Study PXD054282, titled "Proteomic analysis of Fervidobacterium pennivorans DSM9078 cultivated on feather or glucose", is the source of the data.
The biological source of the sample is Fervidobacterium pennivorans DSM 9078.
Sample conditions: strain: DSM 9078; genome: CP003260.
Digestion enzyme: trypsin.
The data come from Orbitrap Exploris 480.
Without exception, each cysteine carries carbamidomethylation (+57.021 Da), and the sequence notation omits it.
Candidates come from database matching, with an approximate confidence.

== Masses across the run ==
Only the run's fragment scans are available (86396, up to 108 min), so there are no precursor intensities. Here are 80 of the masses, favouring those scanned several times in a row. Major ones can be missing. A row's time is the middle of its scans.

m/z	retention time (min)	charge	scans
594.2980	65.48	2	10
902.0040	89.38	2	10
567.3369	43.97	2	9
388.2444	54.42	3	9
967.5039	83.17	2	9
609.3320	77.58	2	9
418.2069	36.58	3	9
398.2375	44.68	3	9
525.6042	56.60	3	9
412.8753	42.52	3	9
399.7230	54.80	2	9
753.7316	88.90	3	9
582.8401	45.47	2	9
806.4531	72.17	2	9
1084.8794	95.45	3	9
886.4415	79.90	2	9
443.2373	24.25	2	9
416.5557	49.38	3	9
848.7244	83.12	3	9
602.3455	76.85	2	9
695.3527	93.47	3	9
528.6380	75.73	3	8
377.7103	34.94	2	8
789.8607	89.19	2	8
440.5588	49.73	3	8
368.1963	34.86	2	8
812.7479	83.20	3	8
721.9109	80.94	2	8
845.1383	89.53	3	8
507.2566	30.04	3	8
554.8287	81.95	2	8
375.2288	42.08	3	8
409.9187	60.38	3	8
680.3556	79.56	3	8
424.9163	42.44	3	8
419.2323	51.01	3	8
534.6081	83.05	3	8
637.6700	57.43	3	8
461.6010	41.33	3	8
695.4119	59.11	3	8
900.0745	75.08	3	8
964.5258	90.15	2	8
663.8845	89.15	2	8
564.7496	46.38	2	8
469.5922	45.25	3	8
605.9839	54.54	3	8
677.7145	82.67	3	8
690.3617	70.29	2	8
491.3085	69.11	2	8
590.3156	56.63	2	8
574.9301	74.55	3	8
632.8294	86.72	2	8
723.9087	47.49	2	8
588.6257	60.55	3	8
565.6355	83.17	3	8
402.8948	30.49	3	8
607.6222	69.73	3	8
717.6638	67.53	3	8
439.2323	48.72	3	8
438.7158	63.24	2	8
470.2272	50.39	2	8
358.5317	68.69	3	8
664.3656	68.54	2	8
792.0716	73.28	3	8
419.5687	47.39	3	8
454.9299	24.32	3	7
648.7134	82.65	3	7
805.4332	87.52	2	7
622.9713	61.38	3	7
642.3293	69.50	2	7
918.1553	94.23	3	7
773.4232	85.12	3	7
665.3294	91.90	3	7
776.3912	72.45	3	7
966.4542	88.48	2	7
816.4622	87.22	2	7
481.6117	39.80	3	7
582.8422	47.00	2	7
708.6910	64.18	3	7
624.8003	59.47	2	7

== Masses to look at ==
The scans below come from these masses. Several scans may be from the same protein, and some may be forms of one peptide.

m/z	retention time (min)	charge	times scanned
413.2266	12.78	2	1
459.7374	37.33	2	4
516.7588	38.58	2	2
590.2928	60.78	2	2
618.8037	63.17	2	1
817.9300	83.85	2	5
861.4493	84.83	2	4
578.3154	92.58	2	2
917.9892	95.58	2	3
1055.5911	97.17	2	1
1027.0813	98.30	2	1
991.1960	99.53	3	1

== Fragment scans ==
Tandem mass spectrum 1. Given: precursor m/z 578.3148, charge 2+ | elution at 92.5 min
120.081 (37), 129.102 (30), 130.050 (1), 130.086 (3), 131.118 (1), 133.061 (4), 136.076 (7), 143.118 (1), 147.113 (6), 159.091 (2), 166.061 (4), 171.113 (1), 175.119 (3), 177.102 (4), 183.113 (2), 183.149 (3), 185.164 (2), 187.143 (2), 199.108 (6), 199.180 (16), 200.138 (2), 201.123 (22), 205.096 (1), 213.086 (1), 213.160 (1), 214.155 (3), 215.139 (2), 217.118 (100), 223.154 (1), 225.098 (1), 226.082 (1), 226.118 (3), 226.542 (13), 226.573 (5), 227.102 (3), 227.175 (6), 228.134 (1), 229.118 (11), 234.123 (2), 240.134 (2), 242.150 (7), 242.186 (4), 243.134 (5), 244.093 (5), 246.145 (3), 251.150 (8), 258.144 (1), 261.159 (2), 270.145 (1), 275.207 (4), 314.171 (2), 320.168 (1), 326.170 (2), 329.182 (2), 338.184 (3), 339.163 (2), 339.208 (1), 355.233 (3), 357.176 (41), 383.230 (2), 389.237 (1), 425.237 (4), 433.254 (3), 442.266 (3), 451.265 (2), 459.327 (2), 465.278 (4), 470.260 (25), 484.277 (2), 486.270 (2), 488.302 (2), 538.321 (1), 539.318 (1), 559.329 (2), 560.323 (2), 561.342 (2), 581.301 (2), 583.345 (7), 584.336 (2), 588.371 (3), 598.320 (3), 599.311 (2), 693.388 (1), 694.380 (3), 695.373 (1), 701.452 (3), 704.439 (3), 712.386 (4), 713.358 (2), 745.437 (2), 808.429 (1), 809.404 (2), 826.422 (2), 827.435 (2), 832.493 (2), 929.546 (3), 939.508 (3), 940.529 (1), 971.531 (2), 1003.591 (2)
Proposed peptide: DIQIIENIPT
Confidence: confident, 99%
Fragment matches:
y2-H2O	199.11
int(II-CO)	199.18
int(NI-CO)	200.14
a2	201.12
int(IQ-CO)	214.16
int(IE-CO)	215.14
y2	217.12
int(EN-H2O)	226.08
int(II)	227.18
int(NI)	228.13
b2	229.12
int(IQ)	242.15
int(IE)	243.13
int(EN)	244.09
a3	329.18
b3-H2O	339.16
int(IQI)	355.23
b3	357.18
a4	442.27
b4	470.26
int(QIIE)	484.28
b5	583.35
b6-H2O	694.38
b6	712.39
b7-NH3	809.40
b7	826.42
b8	939.51

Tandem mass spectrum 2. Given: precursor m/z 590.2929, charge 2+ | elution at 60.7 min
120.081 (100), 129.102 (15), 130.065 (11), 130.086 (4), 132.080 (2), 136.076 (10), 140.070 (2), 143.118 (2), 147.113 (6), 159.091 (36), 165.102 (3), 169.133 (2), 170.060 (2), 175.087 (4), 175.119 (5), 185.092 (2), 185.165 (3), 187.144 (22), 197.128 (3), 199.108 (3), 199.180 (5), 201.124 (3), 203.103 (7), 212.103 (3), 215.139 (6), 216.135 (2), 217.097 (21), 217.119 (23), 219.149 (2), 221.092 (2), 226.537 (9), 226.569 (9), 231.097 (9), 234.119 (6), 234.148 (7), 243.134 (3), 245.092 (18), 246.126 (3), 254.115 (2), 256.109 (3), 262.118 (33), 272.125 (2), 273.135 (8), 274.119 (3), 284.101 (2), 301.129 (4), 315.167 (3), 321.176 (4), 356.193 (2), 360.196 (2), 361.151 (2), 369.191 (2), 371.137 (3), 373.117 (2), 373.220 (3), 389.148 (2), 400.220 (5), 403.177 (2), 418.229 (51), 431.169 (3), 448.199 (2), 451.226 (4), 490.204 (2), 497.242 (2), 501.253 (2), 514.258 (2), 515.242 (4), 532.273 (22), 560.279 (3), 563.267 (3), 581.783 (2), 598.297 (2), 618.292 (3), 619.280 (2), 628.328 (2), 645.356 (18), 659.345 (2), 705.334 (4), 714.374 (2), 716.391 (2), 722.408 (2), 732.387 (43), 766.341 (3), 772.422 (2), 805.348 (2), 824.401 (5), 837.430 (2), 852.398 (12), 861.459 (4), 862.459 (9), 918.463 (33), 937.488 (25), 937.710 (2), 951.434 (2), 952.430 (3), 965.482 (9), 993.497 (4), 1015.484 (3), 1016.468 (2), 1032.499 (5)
Proposed peptide: FNWSINPSSK
Confidence: confident, 99%
Fragment matches:
F immonium	120.08
y1-H2O	129.10
y1-NH3	130.09
y1	147.11
W immonium	159.09
int(PS)	185.09
int(SI)	201.12
int(NP)	212.10
y2-H2O	216.14
y2-NH3	217.12
b2-NH3	245.09
int(PSS-H2O)	254.12
int(WS-H2O)	256.11
b2	262.12
int(PSS)	272.13
int(NW-CO)	273.14
int(WS)	274.12
int(NW)	301.13
int(SIN)	315.17
y3	321.18
y4-H2O	400.22
y4	418.23
b3-NH3	431.17
b3	448.20
y8-NH3++	451.23
y5-H2O	514.26
y5-NH3	515.24
y5	532.27
precursor-NH3++	581.78
y6-NH3	628.33
y6	645.36
y7-H2O	714.37
y7	732.39
y8	918.46
y9-NH3	1015.48
y9	1032.50

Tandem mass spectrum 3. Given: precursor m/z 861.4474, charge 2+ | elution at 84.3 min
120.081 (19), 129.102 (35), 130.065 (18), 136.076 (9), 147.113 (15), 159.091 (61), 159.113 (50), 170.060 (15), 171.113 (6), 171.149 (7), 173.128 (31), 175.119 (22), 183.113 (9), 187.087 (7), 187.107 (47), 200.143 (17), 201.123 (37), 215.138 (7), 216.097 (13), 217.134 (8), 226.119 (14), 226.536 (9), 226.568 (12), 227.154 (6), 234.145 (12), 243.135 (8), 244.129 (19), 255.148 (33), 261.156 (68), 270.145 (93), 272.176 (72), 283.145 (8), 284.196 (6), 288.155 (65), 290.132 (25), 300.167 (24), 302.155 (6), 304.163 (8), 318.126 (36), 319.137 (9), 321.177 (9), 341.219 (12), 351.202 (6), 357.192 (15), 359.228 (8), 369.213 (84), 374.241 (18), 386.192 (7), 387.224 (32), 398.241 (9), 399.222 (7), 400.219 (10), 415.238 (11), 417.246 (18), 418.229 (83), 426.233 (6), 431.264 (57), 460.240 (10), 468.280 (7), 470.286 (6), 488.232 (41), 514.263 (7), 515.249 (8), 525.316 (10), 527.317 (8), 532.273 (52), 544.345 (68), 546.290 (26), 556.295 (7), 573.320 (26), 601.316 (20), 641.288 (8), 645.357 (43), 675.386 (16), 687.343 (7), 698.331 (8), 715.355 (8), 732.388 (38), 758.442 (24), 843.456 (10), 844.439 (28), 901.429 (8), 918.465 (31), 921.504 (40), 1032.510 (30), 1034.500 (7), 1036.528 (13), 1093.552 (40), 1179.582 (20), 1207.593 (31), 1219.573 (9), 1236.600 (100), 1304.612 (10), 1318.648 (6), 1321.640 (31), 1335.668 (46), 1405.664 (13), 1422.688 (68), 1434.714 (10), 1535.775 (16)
Relative to scan 2, this peptide measures about 542.31 Da heavier. The peaks in common include scan 2's y1, y3, y4, y5, y6, y7, y8 and y9.
Proposed peptide: SVTVVGFNWSINPSSK
Confidence: confident, 99%
Fragment matches:
F immonium	120.08
y1-H2O	129.10
y1	147.11
W immonium	159.09
a2	159.11
int(VT-CO)	173.13
int(VT-H2O)	183.11
b2	187.11
int(VT)	201.12
y2	234.15
b3-H2O	270.15
b3	288.16
int(VGF)	304.16
int(GFN)	319.14
y3	321.18
a4	359.23
b4-H2O	369.21
b4	387.22
y4-H2O	400.22
y4	418.23
b5-H2O	468.28
y5-H2O	514.26
y5-NH3	515.25
y5	532.27
y6	645.36
y7-NH3	715.36
y7	732.39
y8	918.47
y9	1032.51
y10	1179.58
y11-NH3	1219.57
y11	1236.60
y12-NH3	1318.65
y12	1335.67
y14	1535.78

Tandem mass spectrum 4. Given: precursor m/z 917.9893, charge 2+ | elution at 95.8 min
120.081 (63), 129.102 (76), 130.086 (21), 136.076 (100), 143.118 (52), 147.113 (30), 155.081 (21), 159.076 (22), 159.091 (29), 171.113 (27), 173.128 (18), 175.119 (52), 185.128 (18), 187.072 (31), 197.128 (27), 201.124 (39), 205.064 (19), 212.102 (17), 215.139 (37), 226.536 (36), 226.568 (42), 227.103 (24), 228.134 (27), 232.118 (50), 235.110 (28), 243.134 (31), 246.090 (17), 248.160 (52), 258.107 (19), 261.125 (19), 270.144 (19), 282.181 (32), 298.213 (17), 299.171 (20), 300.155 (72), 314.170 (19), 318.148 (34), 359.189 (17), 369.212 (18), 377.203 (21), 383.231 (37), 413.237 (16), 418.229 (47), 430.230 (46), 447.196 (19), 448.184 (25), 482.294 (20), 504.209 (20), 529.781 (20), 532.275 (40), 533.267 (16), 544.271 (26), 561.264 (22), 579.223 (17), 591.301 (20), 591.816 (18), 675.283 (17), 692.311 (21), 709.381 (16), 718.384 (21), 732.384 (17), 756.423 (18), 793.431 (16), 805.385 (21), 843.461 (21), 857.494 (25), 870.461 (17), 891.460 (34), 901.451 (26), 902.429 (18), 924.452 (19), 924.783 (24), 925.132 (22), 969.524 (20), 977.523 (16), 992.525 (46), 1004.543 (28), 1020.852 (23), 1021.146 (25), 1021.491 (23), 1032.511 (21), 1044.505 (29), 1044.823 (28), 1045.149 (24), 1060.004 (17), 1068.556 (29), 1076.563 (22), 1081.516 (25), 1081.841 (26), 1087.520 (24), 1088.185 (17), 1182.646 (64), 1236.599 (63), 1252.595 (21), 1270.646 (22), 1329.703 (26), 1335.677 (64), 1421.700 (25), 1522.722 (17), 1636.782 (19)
Against scan 3, the neutral mass is about 113.08 Da heavier. Shared peaks include scan 3's y1, y4, y5, y7, y9, y11 and y12.
Proposed peptide: LSVTVVGFNWSINPSSK
Confidence: confident, 99%
Fragment matches:
F immonium	120.08
y1-H2O	129.10
y1-NH3	130.09
y1	147.11
W immonium	159.09
a2	173.13
b2	201.12
b3-H2O	282.18
b4-H2O	383.23
y4	418.23
b5-H2O	482.29
y5	532.28
y7	732.38
y8-NH3	901.45
y9	1032.51
y11	1236.60
y12	1335.68

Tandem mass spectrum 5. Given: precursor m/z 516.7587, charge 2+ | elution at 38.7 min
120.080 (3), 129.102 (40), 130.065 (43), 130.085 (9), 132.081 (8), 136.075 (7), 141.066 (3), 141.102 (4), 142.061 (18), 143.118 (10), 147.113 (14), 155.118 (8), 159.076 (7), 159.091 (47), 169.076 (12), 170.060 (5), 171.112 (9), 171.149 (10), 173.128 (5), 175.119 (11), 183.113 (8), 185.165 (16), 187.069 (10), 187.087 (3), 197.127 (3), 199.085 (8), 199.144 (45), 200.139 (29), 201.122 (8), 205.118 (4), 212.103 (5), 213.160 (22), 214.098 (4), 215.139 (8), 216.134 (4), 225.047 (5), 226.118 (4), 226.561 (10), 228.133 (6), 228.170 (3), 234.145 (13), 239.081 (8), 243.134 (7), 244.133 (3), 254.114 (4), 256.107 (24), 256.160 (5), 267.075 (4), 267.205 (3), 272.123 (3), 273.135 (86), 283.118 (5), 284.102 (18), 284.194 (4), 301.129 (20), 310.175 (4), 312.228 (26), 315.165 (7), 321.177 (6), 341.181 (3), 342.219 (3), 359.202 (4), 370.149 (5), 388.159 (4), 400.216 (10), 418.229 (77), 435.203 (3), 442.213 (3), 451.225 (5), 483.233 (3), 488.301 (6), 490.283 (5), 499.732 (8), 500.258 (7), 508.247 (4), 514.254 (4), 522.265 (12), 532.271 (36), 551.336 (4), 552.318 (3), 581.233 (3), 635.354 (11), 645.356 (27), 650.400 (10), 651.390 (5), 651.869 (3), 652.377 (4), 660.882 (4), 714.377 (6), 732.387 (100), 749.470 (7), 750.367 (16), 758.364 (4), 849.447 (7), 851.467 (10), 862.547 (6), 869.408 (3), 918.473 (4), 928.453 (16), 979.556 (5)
Against scan 2, the neutral mass is about 147.07 Da lighter. Shared peaks include scan 2's y1, y3, y4, y5, y6, y7 and y8. Moved by the same mass: that scan's b3 to 301.13 (b2 here).
Proposed peptide: NWSINPSSK
Confidence: confident, 99%
Fragment matches:
y1-H2O	129.10
y1-NH3	130.09
y1	147.11
W immonium	159.09
int(SI-CO)	173.13
int(SI-H2O)	183.11
int(IN-CO)	200.14
int(SI)	201.12
int(NP)	212.10
y2-H2O	216.13
int(IN)	228.13
y2	234.15
int(PSS-H2O)	254.11
int(PSS)	272.12
a2	273.14
b2-H2O	283.12
b2-NH3	284.10
b2	301.13
int(SIN)	315.17
y3	321.18
b3-H2O	370.15
b3	388.16
y4-H2O	400.22
y4	418.23
y8-NH3++	451.23
b4-H2O	483.23
precursor-NH3++	508.25
y5	532.27
y6	645.36
y7-H2O	714.38
y7	732.39
y8	918.47

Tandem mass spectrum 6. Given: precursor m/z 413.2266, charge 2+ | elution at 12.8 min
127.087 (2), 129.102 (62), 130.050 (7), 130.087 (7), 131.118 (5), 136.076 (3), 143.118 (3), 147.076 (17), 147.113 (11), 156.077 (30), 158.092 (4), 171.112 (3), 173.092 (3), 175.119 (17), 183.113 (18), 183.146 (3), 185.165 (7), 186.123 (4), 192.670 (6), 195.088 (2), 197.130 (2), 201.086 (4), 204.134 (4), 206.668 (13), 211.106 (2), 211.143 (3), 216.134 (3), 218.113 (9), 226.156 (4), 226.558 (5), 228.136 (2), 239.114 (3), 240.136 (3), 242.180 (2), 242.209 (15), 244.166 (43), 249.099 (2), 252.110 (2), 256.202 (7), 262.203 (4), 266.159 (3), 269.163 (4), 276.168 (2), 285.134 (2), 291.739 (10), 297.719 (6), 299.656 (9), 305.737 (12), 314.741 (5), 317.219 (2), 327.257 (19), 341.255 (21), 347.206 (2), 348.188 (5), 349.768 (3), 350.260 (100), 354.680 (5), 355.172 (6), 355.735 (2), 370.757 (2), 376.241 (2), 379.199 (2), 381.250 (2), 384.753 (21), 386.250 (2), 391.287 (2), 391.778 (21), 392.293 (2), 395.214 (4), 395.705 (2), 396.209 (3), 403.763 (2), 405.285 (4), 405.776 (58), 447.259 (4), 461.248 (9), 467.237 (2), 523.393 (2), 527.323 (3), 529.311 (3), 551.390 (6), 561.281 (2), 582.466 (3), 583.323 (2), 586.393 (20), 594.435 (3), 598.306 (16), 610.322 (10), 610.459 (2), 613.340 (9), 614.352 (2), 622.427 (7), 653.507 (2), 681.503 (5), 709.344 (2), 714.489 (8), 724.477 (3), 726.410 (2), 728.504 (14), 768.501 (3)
Proposed peptide: SKYVGSGK
Confidence: tentative, 50%
Fragment matches:
y1-H2O	129.10
y1-NH3	130.09
Y immonium	136.08
y1	147.11
y2-H2O	186.12
y2	204.13
b2	216.13
y4	348.19
b3	379.20
y5	447.26
y6	610.32

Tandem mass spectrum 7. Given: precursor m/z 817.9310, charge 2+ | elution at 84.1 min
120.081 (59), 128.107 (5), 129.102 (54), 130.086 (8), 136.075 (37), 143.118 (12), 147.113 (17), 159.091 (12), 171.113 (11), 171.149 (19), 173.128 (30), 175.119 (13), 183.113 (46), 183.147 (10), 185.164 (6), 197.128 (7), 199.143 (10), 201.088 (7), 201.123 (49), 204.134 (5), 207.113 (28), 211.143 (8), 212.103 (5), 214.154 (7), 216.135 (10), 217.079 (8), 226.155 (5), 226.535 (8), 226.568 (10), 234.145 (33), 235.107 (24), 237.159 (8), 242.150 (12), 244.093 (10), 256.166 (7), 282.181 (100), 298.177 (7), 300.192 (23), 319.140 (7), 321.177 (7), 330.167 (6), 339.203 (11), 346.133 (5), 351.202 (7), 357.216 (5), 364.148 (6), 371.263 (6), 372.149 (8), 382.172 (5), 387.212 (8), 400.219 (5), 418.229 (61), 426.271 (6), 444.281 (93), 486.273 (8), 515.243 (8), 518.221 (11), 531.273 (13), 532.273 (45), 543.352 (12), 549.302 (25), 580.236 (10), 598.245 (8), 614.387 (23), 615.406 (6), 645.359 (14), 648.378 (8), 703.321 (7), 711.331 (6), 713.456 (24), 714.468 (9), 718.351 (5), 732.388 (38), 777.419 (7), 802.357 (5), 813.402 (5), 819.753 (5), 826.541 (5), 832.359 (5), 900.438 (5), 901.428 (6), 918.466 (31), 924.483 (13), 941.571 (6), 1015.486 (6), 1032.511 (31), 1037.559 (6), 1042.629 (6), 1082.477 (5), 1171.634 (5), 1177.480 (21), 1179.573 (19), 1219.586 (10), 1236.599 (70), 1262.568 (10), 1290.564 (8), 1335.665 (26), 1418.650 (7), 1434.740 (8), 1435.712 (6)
Compared with scan 3, this peptide measures about 87.03 Da lighter. The peaks in common include scan 3's y5, y6, y7, y8, y9, y10, y11 and y12. Shifted by that mass: that scan's b3 to 201.12 (b2 here), b4 to 300.19 (b3 here).
Proposed peptide: VTVVGFNWSINPSSK
Confidence: confident, 99%
Fragment matches:
F immonium	120.08
y1-H2O	129.10
y1-NH3	130.09
y1	147.11
W immonium	159.09
int(VV-CO)	171.15
a2	173.13
b2-H2O	183.11
int(VV)	199.14
b2	201.12
int(NP)	212.10
y2-H2O	216.14
y2	234.15
int(VVG)	256.17
b3-H2O	282.18
b3	300.19
int(GFN)	319.14
y3	321.18
y4-H2O	400.22
y4	418.23
y5-NH3	515.24
y5	532.27
y6	645.36
y7	732.39
y8	918.47
y9-NH3	1015.49
y9	1032.51
y10	1179.57
y11	1236.60
y12	1335.67
y13	1434.74

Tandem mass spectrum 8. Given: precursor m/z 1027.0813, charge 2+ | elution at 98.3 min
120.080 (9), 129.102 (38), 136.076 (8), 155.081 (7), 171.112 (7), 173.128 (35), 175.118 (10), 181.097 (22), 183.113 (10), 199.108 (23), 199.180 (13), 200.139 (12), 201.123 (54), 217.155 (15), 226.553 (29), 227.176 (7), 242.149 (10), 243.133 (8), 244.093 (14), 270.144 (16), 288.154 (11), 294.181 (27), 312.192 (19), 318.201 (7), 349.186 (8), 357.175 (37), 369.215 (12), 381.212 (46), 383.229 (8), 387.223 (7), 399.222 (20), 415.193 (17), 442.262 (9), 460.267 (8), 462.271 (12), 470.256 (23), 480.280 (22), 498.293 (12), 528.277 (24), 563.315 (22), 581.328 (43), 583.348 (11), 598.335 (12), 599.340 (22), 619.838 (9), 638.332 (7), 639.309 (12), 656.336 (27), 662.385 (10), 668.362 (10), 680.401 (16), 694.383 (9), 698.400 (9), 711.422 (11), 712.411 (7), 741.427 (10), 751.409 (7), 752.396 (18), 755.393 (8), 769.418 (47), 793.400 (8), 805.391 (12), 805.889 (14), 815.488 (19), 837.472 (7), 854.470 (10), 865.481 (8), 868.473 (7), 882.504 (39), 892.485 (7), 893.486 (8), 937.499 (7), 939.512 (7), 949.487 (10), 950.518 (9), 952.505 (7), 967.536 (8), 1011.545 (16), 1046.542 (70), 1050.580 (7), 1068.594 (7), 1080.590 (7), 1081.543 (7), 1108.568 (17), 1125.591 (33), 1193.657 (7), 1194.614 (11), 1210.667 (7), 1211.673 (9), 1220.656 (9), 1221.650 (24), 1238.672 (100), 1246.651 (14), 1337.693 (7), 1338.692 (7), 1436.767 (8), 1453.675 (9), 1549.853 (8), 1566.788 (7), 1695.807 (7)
Proposed peptide: GNKDIQIIENIPTLSVTVV
Confidence: confident, 99%
Fragment matches:
y2	217.16
int(SVT-H2O)	270.14
int(SVT)	288.15
int(IPT-H2O)	294.18
int(IPT)	312.19
y3	318.20
int(DIQ)	357.18
int(SVTV)	387.22
int(PTLS)	399.22
b4	415.19
int(PTLSV)	498.29
b5	528.28
int(PTLSVT)	599.34
b11++	619.84
b6-NH3	639.31
b6	656.34
b12++	668.36
a7	741.43
b7-H2O	751.41
b7-NH3	752.40
b7	769.42
y8	815.49
b8-NH3	865.48
b16++	868.47
b8	882.50
b9	1011.55
b10-NH3	1108.57
b10	1125.59
b11-H2O	1220.66
b11-NH3	1221.65
b11	1238.67
b13	1436.77
b14	1549.85

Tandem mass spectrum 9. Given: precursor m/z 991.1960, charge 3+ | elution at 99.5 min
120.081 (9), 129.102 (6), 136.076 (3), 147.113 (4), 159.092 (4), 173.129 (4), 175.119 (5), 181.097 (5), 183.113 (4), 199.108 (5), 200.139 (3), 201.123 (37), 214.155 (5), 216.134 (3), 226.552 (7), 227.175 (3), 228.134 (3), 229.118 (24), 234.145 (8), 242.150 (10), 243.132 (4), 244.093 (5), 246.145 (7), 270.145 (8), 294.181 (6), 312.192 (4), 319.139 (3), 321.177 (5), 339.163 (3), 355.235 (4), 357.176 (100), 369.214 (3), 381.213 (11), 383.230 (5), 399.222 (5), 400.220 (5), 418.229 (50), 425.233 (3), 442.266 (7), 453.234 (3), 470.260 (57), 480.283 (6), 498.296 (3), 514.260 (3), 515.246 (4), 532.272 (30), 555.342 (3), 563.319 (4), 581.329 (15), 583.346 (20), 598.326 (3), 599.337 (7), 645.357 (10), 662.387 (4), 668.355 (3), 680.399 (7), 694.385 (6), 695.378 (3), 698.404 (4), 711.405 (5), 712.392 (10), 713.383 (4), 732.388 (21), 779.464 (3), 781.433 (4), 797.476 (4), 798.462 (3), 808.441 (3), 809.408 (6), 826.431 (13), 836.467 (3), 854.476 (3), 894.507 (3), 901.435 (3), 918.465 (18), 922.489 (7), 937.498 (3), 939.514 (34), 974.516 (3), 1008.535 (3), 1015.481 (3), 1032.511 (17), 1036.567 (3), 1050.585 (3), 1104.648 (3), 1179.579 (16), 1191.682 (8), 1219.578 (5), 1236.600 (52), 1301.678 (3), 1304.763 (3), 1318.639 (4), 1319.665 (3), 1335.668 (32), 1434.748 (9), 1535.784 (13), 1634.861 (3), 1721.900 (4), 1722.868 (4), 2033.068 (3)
Against scan 4, this peptide measures about 1136.60 Da heavier. Shared peaks include that scan's y1, y4, y5, y7, y9, y11 and y12.
Proposed peptide: DIQIIENIPTLSVTVVGFNWSINPSSK
Confidence: confident, 99%
Fragment matches:
F immonium	120.08
y1-H2O	129.10
y1	147.11
W immonium	159.09
int(PT-H2O)	181.10
int(PT)	199.11
int(NI-CO)	200.14
a2	201.12
int(IQ-CO)	214.16
y2-H2O	216.13
int(II)	227.18
int(NI)	228.13
b2	229.12
y2	234.15
int(IQ)	242.15
int(IE)	243.13
int(EN)	244.09
int(IPT-H2O)	294.18
int(IPT)	312.19
int(GFN)	319.14
y3	321.18
b3-H2O	339.16
int(IQI)	355.24
b3	357.18
int(PTLS)	399.22
y4-H2O	400.22
y4	418.23
a4	442.27
b4-NH3	453.23
b4	470.26
y5-H2O	514.26
y5-NH3	515.25
y5	532.27
b5	583.35
int(PTLSVT)	599.34
y6	645.36
b6	712.39
y7	732.39
b7-NH3	809.41
b7	826.43
y8-NH3	901.44
y8	918.47
b8-NH3	922.49
b8	939.51
y9-NH3	1015.48
y9	1032.51
b9	1036.57
y10	1179.58
y11-NH3	1219.58
y11	1236.60
y12-NH3	1318.64
y12	1335.67
y13	1434.75
y14	1535.78
y15	1634.86
y16	1721.90
y19	2033.07

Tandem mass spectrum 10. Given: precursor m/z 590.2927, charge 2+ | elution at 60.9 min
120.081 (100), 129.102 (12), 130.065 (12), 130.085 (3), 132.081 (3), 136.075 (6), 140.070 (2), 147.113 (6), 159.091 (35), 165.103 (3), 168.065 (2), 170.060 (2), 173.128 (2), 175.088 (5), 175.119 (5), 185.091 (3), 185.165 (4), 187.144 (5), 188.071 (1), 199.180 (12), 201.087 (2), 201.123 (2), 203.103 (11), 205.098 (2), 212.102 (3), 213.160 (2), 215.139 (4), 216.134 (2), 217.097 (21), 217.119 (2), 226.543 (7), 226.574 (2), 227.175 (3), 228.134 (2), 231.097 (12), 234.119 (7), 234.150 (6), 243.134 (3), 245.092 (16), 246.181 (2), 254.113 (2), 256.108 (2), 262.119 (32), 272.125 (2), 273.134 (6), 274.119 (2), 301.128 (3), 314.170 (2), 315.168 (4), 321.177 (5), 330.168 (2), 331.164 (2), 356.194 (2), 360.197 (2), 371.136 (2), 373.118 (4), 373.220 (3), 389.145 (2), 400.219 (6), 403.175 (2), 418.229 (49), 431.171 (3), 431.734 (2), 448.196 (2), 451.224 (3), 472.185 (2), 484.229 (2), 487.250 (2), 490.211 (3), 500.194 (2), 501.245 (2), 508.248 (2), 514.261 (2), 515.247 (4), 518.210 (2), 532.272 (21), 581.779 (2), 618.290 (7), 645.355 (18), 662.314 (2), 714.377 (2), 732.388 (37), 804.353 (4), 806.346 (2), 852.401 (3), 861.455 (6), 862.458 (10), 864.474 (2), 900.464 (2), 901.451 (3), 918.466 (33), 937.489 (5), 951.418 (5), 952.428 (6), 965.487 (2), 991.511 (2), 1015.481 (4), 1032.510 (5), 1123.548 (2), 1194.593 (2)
Same precursor as scan 2 and at about the same time. The peaks in common include that scan's y1, y3, y4, y5, y6, y7, y8 and y9.
Proposed peptide: FNWSINPSSK
Confidence: confident, 99%
Fragment matches:
F immonium	120.08
y1-H2O	129.10
y1-NH3	130.09
y1	147.11
W immonium	159.09
int(SI-CO)	173.13
int(PS)	185.09
int(SI)	201.12
int(NP)	212.10
y2-H2O	216.13
y2-NH3	217.12
int(IN)	228.13
b2-NH3	245.09
int(PSS-H2O)	254.11
int(WS-H2O)	256.11
b2	262.12
int(PSS)	272.13
int(NW-CO)	273.13
int(WS)	274.12
int(NW)	301.13
int(SIN)	315.17
y3	321.18
y4-H2O	400.22
y4	418.23
b3-NH3	431.17
b3	448.20
y8-NH3++	451.22
int(NWSI)	501.25
y9-NH3++	508.25
y5-H2O	514.26
y5-NH3	515.25
y5	532.27
precursor-NH3++	581.78
y6	645.36
y7-H2O	714.38
y7	732.39
y8-H2O	900.46
y8	918.47
y9	1032.51

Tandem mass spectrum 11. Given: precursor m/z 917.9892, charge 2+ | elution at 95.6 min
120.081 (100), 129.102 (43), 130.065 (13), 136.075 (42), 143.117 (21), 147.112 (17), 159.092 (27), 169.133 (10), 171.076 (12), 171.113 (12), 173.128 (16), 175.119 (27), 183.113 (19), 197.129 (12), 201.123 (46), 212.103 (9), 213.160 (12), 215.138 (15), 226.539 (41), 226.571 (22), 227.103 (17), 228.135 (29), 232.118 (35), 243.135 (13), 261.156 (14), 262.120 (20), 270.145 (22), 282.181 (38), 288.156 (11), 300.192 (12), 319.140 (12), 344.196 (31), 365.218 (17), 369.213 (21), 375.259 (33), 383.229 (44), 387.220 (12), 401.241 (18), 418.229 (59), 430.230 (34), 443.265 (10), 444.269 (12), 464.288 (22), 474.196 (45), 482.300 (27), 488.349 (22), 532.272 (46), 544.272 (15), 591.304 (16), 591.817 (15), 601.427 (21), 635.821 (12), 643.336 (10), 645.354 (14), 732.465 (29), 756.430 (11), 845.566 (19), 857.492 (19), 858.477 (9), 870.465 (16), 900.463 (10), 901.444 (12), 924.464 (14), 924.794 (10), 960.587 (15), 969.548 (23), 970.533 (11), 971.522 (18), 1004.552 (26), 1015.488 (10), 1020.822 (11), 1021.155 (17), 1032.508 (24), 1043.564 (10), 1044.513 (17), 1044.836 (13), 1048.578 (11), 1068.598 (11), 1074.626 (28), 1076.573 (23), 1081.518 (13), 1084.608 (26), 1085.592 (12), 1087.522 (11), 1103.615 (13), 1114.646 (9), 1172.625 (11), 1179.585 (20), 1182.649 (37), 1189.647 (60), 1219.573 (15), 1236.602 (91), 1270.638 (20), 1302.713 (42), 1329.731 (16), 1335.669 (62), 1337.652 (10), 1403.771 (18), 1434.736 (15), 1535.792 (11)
Same precursor as scan 4 and at about the same time. The peaks in common include scan 4's b2, y1, y4, y5, y9, y11 and y12.
Proposed peptide: LSVTVVGFNWSINPSSK
Confidence: confident, 99%
Fragment matches:
F immonium	120.08
y1-H2O	129.10
y1	147.11
W immonium	159.09
a2	173.13
b2-H2O	183.11
b2	201.12
int(SVT-H2O)	270.15
b3-H2O	282.18
int(SVT)	288.16
b3	300.19
int(GFN)	319.14
b4-H2O	383.23
b4	401.24
y4	418.23
b5-H2O	482.30
y5	532.27
y6	645.35
y8-H2O	900.46
y8-NH3	901.44
y9-NH3	1015.49
y9	1032.51
y10	1179.59
y11-NH3	1219.57
y11	1236.60
y12	1335.67
y13	1434.74
y14	1535.79

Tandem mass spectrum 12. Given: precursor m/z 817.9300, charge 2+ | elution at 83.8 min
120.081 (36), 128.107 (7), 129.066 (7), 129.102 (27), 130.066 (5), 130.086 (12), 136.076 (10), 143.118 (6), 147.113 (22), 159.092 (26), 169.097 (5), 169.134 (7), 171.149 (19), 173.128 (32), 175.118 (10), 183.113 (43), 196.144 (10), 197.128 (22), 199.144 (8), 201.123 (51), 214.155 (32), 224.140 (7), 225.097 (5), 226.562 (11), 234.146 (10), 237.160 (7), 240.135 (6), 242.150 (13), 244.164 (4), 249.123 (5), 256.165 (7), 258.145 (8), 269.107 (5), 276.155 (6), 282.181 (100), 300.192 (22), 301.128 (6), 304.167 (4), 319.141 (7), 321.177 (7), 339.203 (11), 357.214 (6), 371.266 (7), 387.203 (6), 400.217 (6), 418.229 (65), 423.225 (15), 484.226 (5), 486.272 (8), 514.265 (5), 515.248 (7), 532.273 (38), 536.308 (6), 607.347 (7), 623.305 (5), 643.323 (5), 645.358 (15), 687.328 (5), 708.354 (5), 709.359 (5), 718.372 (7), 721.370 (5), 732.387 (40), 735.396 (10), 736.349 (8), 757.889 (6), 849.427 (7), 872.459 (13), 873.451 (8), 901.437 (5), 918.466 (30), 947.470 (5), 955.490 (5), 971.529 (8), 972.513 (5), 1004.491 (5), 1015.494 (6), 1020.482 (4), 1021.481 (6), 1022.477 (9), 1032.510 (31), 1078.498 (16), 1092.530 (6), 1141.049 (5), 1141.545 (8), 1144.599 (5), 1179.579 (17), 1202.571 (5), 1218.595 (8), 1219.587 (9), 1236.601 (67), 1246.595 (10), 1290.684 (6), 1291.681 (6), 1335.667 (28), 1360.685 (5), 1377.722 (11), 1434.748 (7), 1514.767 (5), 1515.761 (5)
The same precursor as scan 7 and at about the same time. Shared peaks include scan 7's y6, y7, y8, y9, y10, y11, y12 and y13.
Proposed peptide: VTVVGFNWSINPSSK
Confidence: confident, 99%
Fragment matches:
F immonium	120.08
y1-H2O	129.10
y1-NH3	130.09
y1	147.11
W immonium	159.09
int(VV-CO)	171.15
a2	173.13
b2-H2O	183.11
int(VV)	199.14
b2	201.12
y2	234.15
int(VVG)	256.17
b3-H2O	282.18
b3	300.19
int(NW)	301.13
int(VGF)	304.17
int(GFN)	319.14
y3	321.18
int(TVVG)	357.21
int(WSI)	387.20
y4-H2O	400.22
y4	418.23
y5-H2O	514.27
y5-NH3	515.25
y5	532.27
y6	645.36
y13-NH3++	709.36
y7	732.39
y8-NH3	901.44
y8	918.47
y9	1032.51
y10	1179.58
y11-H2O	1218.60
y11	1236.60
y12	1335.67
y13	1434.75

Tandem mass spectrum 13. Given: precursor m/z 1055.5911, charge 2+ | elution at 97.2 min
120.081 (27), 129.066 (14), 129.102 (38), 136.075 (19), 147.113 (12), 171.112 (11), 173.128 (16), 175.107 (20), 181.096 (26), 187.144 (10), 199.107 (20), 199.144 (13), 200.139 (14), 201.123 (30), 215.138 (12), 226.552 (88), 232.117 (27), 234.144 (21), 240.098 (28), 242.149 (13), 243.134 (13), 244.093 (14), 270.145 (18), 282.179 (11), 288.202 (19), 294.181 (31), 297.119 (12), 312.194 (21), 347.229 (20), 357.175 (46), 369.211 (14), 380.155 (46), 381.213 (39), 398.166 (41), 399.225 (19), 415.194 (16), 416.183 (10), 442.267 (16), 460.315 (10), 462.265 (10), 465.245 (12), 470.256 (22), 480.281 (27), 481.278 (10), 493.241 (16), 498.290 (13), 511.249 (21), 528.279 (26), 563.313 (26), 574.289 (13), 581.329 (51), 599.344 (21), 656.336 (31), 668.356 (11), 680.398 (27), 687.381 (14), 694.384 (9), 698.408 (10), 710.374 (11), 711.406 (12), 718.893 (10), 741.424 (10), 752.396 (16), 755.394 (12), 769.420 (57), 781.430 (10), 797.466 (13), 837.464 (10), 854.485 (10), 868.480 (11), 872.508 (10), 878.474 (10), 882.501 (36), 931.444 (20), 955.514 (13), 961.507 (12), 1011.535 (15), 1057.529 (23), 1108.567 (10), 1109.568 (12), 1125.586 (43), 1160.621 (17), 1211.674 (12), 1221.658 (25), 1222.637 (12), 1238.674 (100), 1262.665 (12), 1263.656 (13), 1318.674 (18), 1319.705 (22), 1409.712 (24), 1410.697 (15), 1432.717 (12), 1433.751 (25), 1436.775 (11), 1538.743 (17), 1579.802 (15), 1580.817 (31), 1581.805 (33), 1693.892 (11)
Against scan 8, the neutral mass is about 57.02 Da heavier. Shared peaks include that scan's b7, b8, b9, b10, b11, b12++, b13 and b16++. Shifted by that mass: scan 8's y8 to 872.51 (y9 here).
Proposed peptide: GNKDIQIIENIPTLSVTVVG
Confidence: confident, 99%
Fragment matches:
y2	175.11
int(IPT-H2O)	294.18
int(IPT)	312.19
int(DIQ)	357.18
b4-NH3	398.17
int(PTLS)	399.23
b4	415.19
int(PTLSV)	498.29
b5-NH3	511.25
b5	528.28
int(PTLSVT)	599.34
b6	656.34
b12++	668.36
b13-NH3++	710.37
b13++	718.89
a7	741.42
b7-NH3	752.40
b7	769.42
y9-H2O	854.49
b16++	868.48
y9	872.51
b8	882.50
b9	1011.54
b10-NH3	1108.57
b10-NH3 M+1	1109.57
b10	1125.59
b11-NH3	1221.66
b11	1238.67
b13	1436.78

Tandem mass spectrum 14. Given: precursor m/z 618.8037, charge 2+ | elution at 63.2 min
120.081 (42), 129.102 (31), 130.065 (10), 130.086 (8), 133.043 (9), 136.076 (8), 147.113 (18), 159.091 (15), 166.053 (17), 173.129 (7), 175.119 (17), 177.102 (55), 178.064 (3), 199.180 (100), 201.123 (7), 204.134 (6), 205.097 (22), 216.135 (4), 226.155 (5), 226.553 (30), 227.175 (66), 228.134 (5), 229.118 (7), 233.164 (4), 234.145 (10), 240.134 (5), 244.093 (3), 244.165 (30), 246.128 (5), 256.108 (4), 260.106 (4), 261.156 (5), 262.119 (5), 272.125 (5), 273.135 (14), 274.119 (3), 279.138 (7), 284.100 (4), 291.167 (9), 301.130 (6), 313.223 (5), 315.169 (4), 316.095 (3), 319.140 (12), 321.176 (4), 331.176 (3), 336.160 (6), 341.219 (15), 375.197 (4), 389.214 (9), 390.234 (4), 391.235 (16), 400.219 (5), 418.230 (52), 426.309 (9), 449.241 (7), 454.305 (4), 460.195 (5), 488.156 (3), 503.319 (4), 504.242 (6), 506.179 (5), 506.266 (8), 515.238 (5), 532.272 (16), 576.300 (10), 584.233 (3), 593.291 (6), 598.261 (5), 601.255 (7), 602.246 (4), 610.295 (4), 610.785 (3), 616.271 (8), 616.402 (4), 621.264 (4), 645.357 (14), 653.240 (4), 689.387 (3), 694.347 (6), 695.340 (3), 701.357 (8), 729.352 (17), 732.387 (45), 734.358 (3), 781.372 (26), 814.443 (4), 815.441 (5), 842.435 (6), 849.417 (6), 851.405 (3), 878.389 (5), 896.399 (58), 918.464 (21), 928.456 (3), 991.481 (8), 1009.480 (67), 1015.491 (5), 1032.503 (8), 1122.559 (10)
Against scan 2, this peptide measures about 57.02 Da heavier. The peaks in common include scan 2's y1, y3, y4, y5, y6, y7, y8 and y9. Shifted by that mass: scan 2's b2 to 319.14 (b3 here).
Proposed peptide: GFNWSINPSSK
Confidence: confident, 99%
Fragment matches:
F immonium	120.08
y1-H2O	129.10
y1-NH3	130.09
y1	147.11
W immonium	159.09
a2	177.10
b2	205.10
y2-H2O	216.14
y2	234.15
int(PSS)	272.13
b3-H2O	301.13
b3	319.14
y3	321.18
y4-H2O	400.22
y4	418.23
y5	532.27
precursor-NH3++	610.30
y6	645.36
y7	732.39
y8	918.46
y9-NH3	1015.49
y9	1032.50

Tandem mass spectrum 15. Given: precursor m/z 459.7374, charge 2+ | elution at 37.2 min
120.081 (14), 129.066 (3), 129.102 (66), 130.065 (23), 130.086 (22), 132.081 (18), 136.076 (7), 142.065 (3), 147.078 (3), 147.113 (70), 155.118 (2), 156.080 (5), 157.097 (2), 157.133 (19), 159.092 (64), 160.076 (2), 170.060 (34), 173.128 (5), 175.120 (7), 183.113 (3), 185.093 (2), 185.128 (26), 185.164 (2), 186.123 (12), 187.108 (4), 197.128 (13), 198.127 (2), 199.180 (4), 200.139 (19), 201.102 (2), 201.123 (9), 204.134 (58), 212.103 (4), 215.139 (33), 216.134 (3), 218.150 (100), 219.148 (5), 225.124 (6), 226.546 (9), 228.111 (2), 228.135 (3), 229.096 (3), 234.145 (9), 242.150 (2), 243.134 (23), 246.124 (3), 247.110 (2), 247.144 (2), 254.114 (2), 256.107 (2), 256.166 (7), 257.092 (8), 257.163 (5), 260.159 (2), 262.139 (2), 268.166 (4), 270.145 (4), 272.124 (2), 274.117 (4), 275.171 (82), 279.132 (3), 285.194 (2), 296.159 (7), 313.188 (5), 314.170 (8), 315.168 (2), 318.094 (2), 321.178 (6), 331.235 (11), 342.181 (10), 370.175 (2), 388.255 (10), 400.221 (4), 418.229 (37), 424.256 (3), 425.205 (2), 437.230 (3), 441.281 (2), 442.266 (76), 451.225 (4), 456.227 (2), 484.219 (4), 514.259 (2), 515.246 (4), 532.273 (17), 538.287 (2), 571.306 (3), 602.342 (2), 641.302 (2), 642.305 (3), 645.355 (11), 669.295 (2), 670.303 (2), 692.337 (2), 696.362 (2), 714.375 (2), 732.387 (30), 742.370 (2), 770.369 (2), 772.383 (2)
Against scan 5, this peptide measures about 114.04 Da lighter. Recurring here: that scan's y1, y2, y3, y4, y5, y6 and y7. Shifted by that mass: scan 5's b3 to 274.12 (b2 here).
Proposed peptide: WSINPSSK
Confidence: confident, 99%
Fragment matches:
y1-H2O	129.10
y1-NH3	130.09
y1	147.11
W immonium	159.09
y4-NH3++	201.10
y2-H2O	216.13
y2	234.15
a2	246.12
int(PSS-H2O)	254.11
b2-H2O	256.11
int(PSS)	272.12
b2	274.12
int(SIN)	315.17
y3	321.18
y4-H2O	400.22
y4	418.23
precursor-NH3++	451.23
b4-NH3	484.22
y5-H2O	514.26
y5-NH3	515.25
y5	532.27
y6	645.36
y7-H2O	714.38
y7	732.39

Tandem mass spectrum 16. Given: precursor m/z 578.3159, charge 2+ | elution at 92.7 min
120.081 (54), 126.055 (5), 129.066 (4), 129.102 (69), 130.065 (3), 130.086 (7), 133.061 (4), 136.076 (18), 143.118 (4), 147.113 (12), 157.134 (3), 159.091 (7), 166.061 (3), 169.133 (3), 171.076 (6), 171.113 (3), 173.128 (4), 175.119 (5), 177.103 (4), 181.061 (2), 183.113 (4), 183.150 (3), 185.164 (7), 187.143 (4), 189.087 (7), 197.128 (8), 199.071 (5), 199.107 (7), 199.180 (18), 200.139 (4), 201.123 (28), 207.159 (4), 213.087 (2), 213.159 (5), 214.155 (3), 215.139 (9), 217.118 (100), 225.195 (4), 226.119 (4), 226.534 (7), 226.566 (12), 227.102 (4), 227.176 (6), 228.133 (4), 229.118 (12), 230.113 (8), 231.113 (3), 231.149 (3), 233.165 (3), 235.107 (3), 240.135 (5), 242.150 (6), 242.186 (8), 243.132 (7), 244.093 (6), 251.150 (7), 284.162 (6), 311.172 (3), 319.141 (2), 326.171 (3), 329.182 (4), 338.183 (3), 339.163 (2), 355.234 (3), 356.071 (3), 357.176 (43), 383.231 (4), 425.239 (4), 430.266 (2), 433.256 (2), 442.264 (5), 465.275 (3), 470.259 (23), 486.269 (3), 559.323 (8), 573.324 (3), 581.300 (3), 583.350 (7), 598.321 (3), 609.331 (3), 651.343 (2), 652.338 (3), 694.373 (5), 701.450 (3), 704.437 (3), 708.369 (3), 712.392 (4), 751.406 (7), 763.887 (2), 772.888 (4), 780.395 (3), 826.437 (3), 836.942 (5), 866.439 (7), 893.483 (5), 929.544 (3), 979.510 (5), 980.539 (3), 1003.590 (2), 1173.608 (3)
The same precursor as scan 1 and at about the same time. The peaks in common include scan 1's b2, b3, b4, b5, b6, b7 and y2.
Proposed peptide: DIQIIENIPT
Confidence: confident, 99%
Fragment matches:
y2-H2O	199.11
a2	201.12
y2	217.12
b2	229.12
a3	329.18
b3-H2O	339.16
int(IQI)	355.23
b3	357.18
a4	442.26
b4	470.26
b5	583.35
b6-H2O	694.37
b6	712.39
b7	826.44

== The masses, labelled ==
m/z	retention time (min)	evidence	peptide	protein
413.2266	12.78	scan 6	SKYVGSGK (only a guess)	ABC-type dipeptide transport system, periplasmic component (H9UBI5), if the peptide is right
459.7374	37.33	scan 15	WSINPSSK	ABC-type dipeptide transport system, periplasmic component (H9UBI5)
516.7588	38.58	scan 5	NWSINPSSK	ABC-type dipeptide transport system, periplasmic component (H9UBI5)
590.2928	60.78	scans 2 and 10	FNWSINPSSK	ABC-type dipeptide transport system, periplasmic component (H9UBI5)
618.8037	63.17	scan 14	GFNWSINPSSK	ABC-type dipeptide transport system, periplasmic component (H9UBI5)
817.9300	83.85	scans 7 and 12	VTVVGFNWSINPSSK	ABC-type dipeptide transport system, periplasmic component (H9UBI5)
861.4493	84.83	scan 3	SVTVVGFNWSINPSSK	ABC-type dipeptide transport system, periplasmic component (H9UBI5)
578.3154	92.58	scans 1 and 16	DIQIIENIPT	ABC-type dipeptide transport system, periplasmic component (H9UBI5)
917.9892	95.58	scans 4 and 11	LSVTVVGFNWSINPSSK	ABC-type dipeptide transport system, periplasmic component (H9UBI5)
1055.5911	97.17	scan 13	GNKDIQIIENIPTLSVTVVG	ABC-type dipeptide transport system, periplasmic component (H9UBI5)
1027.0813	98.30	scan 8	GNKDIQIIENIPTLSVTVV	ABC-type dipeptide transport system, periplasmic component (H9UBI5)
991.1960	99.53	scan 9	DIQIIENIPTLSVTVVGFNWSINPSSK	ABC-type dipeptide transport system, periplasmic component (H9UBI5)

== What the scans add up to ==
- Scans 1, 2, 3, 4, 5, 7, 8, 9, 10, 11, 12, 13, 14, 15 and 16: 11 peptides of ABC-type dipeptide transport system, periplasmic component (Ferpe_0761, H9UBI5). These scans cover residues 322-351 of its 615 residues. Scan 6 may belong here too.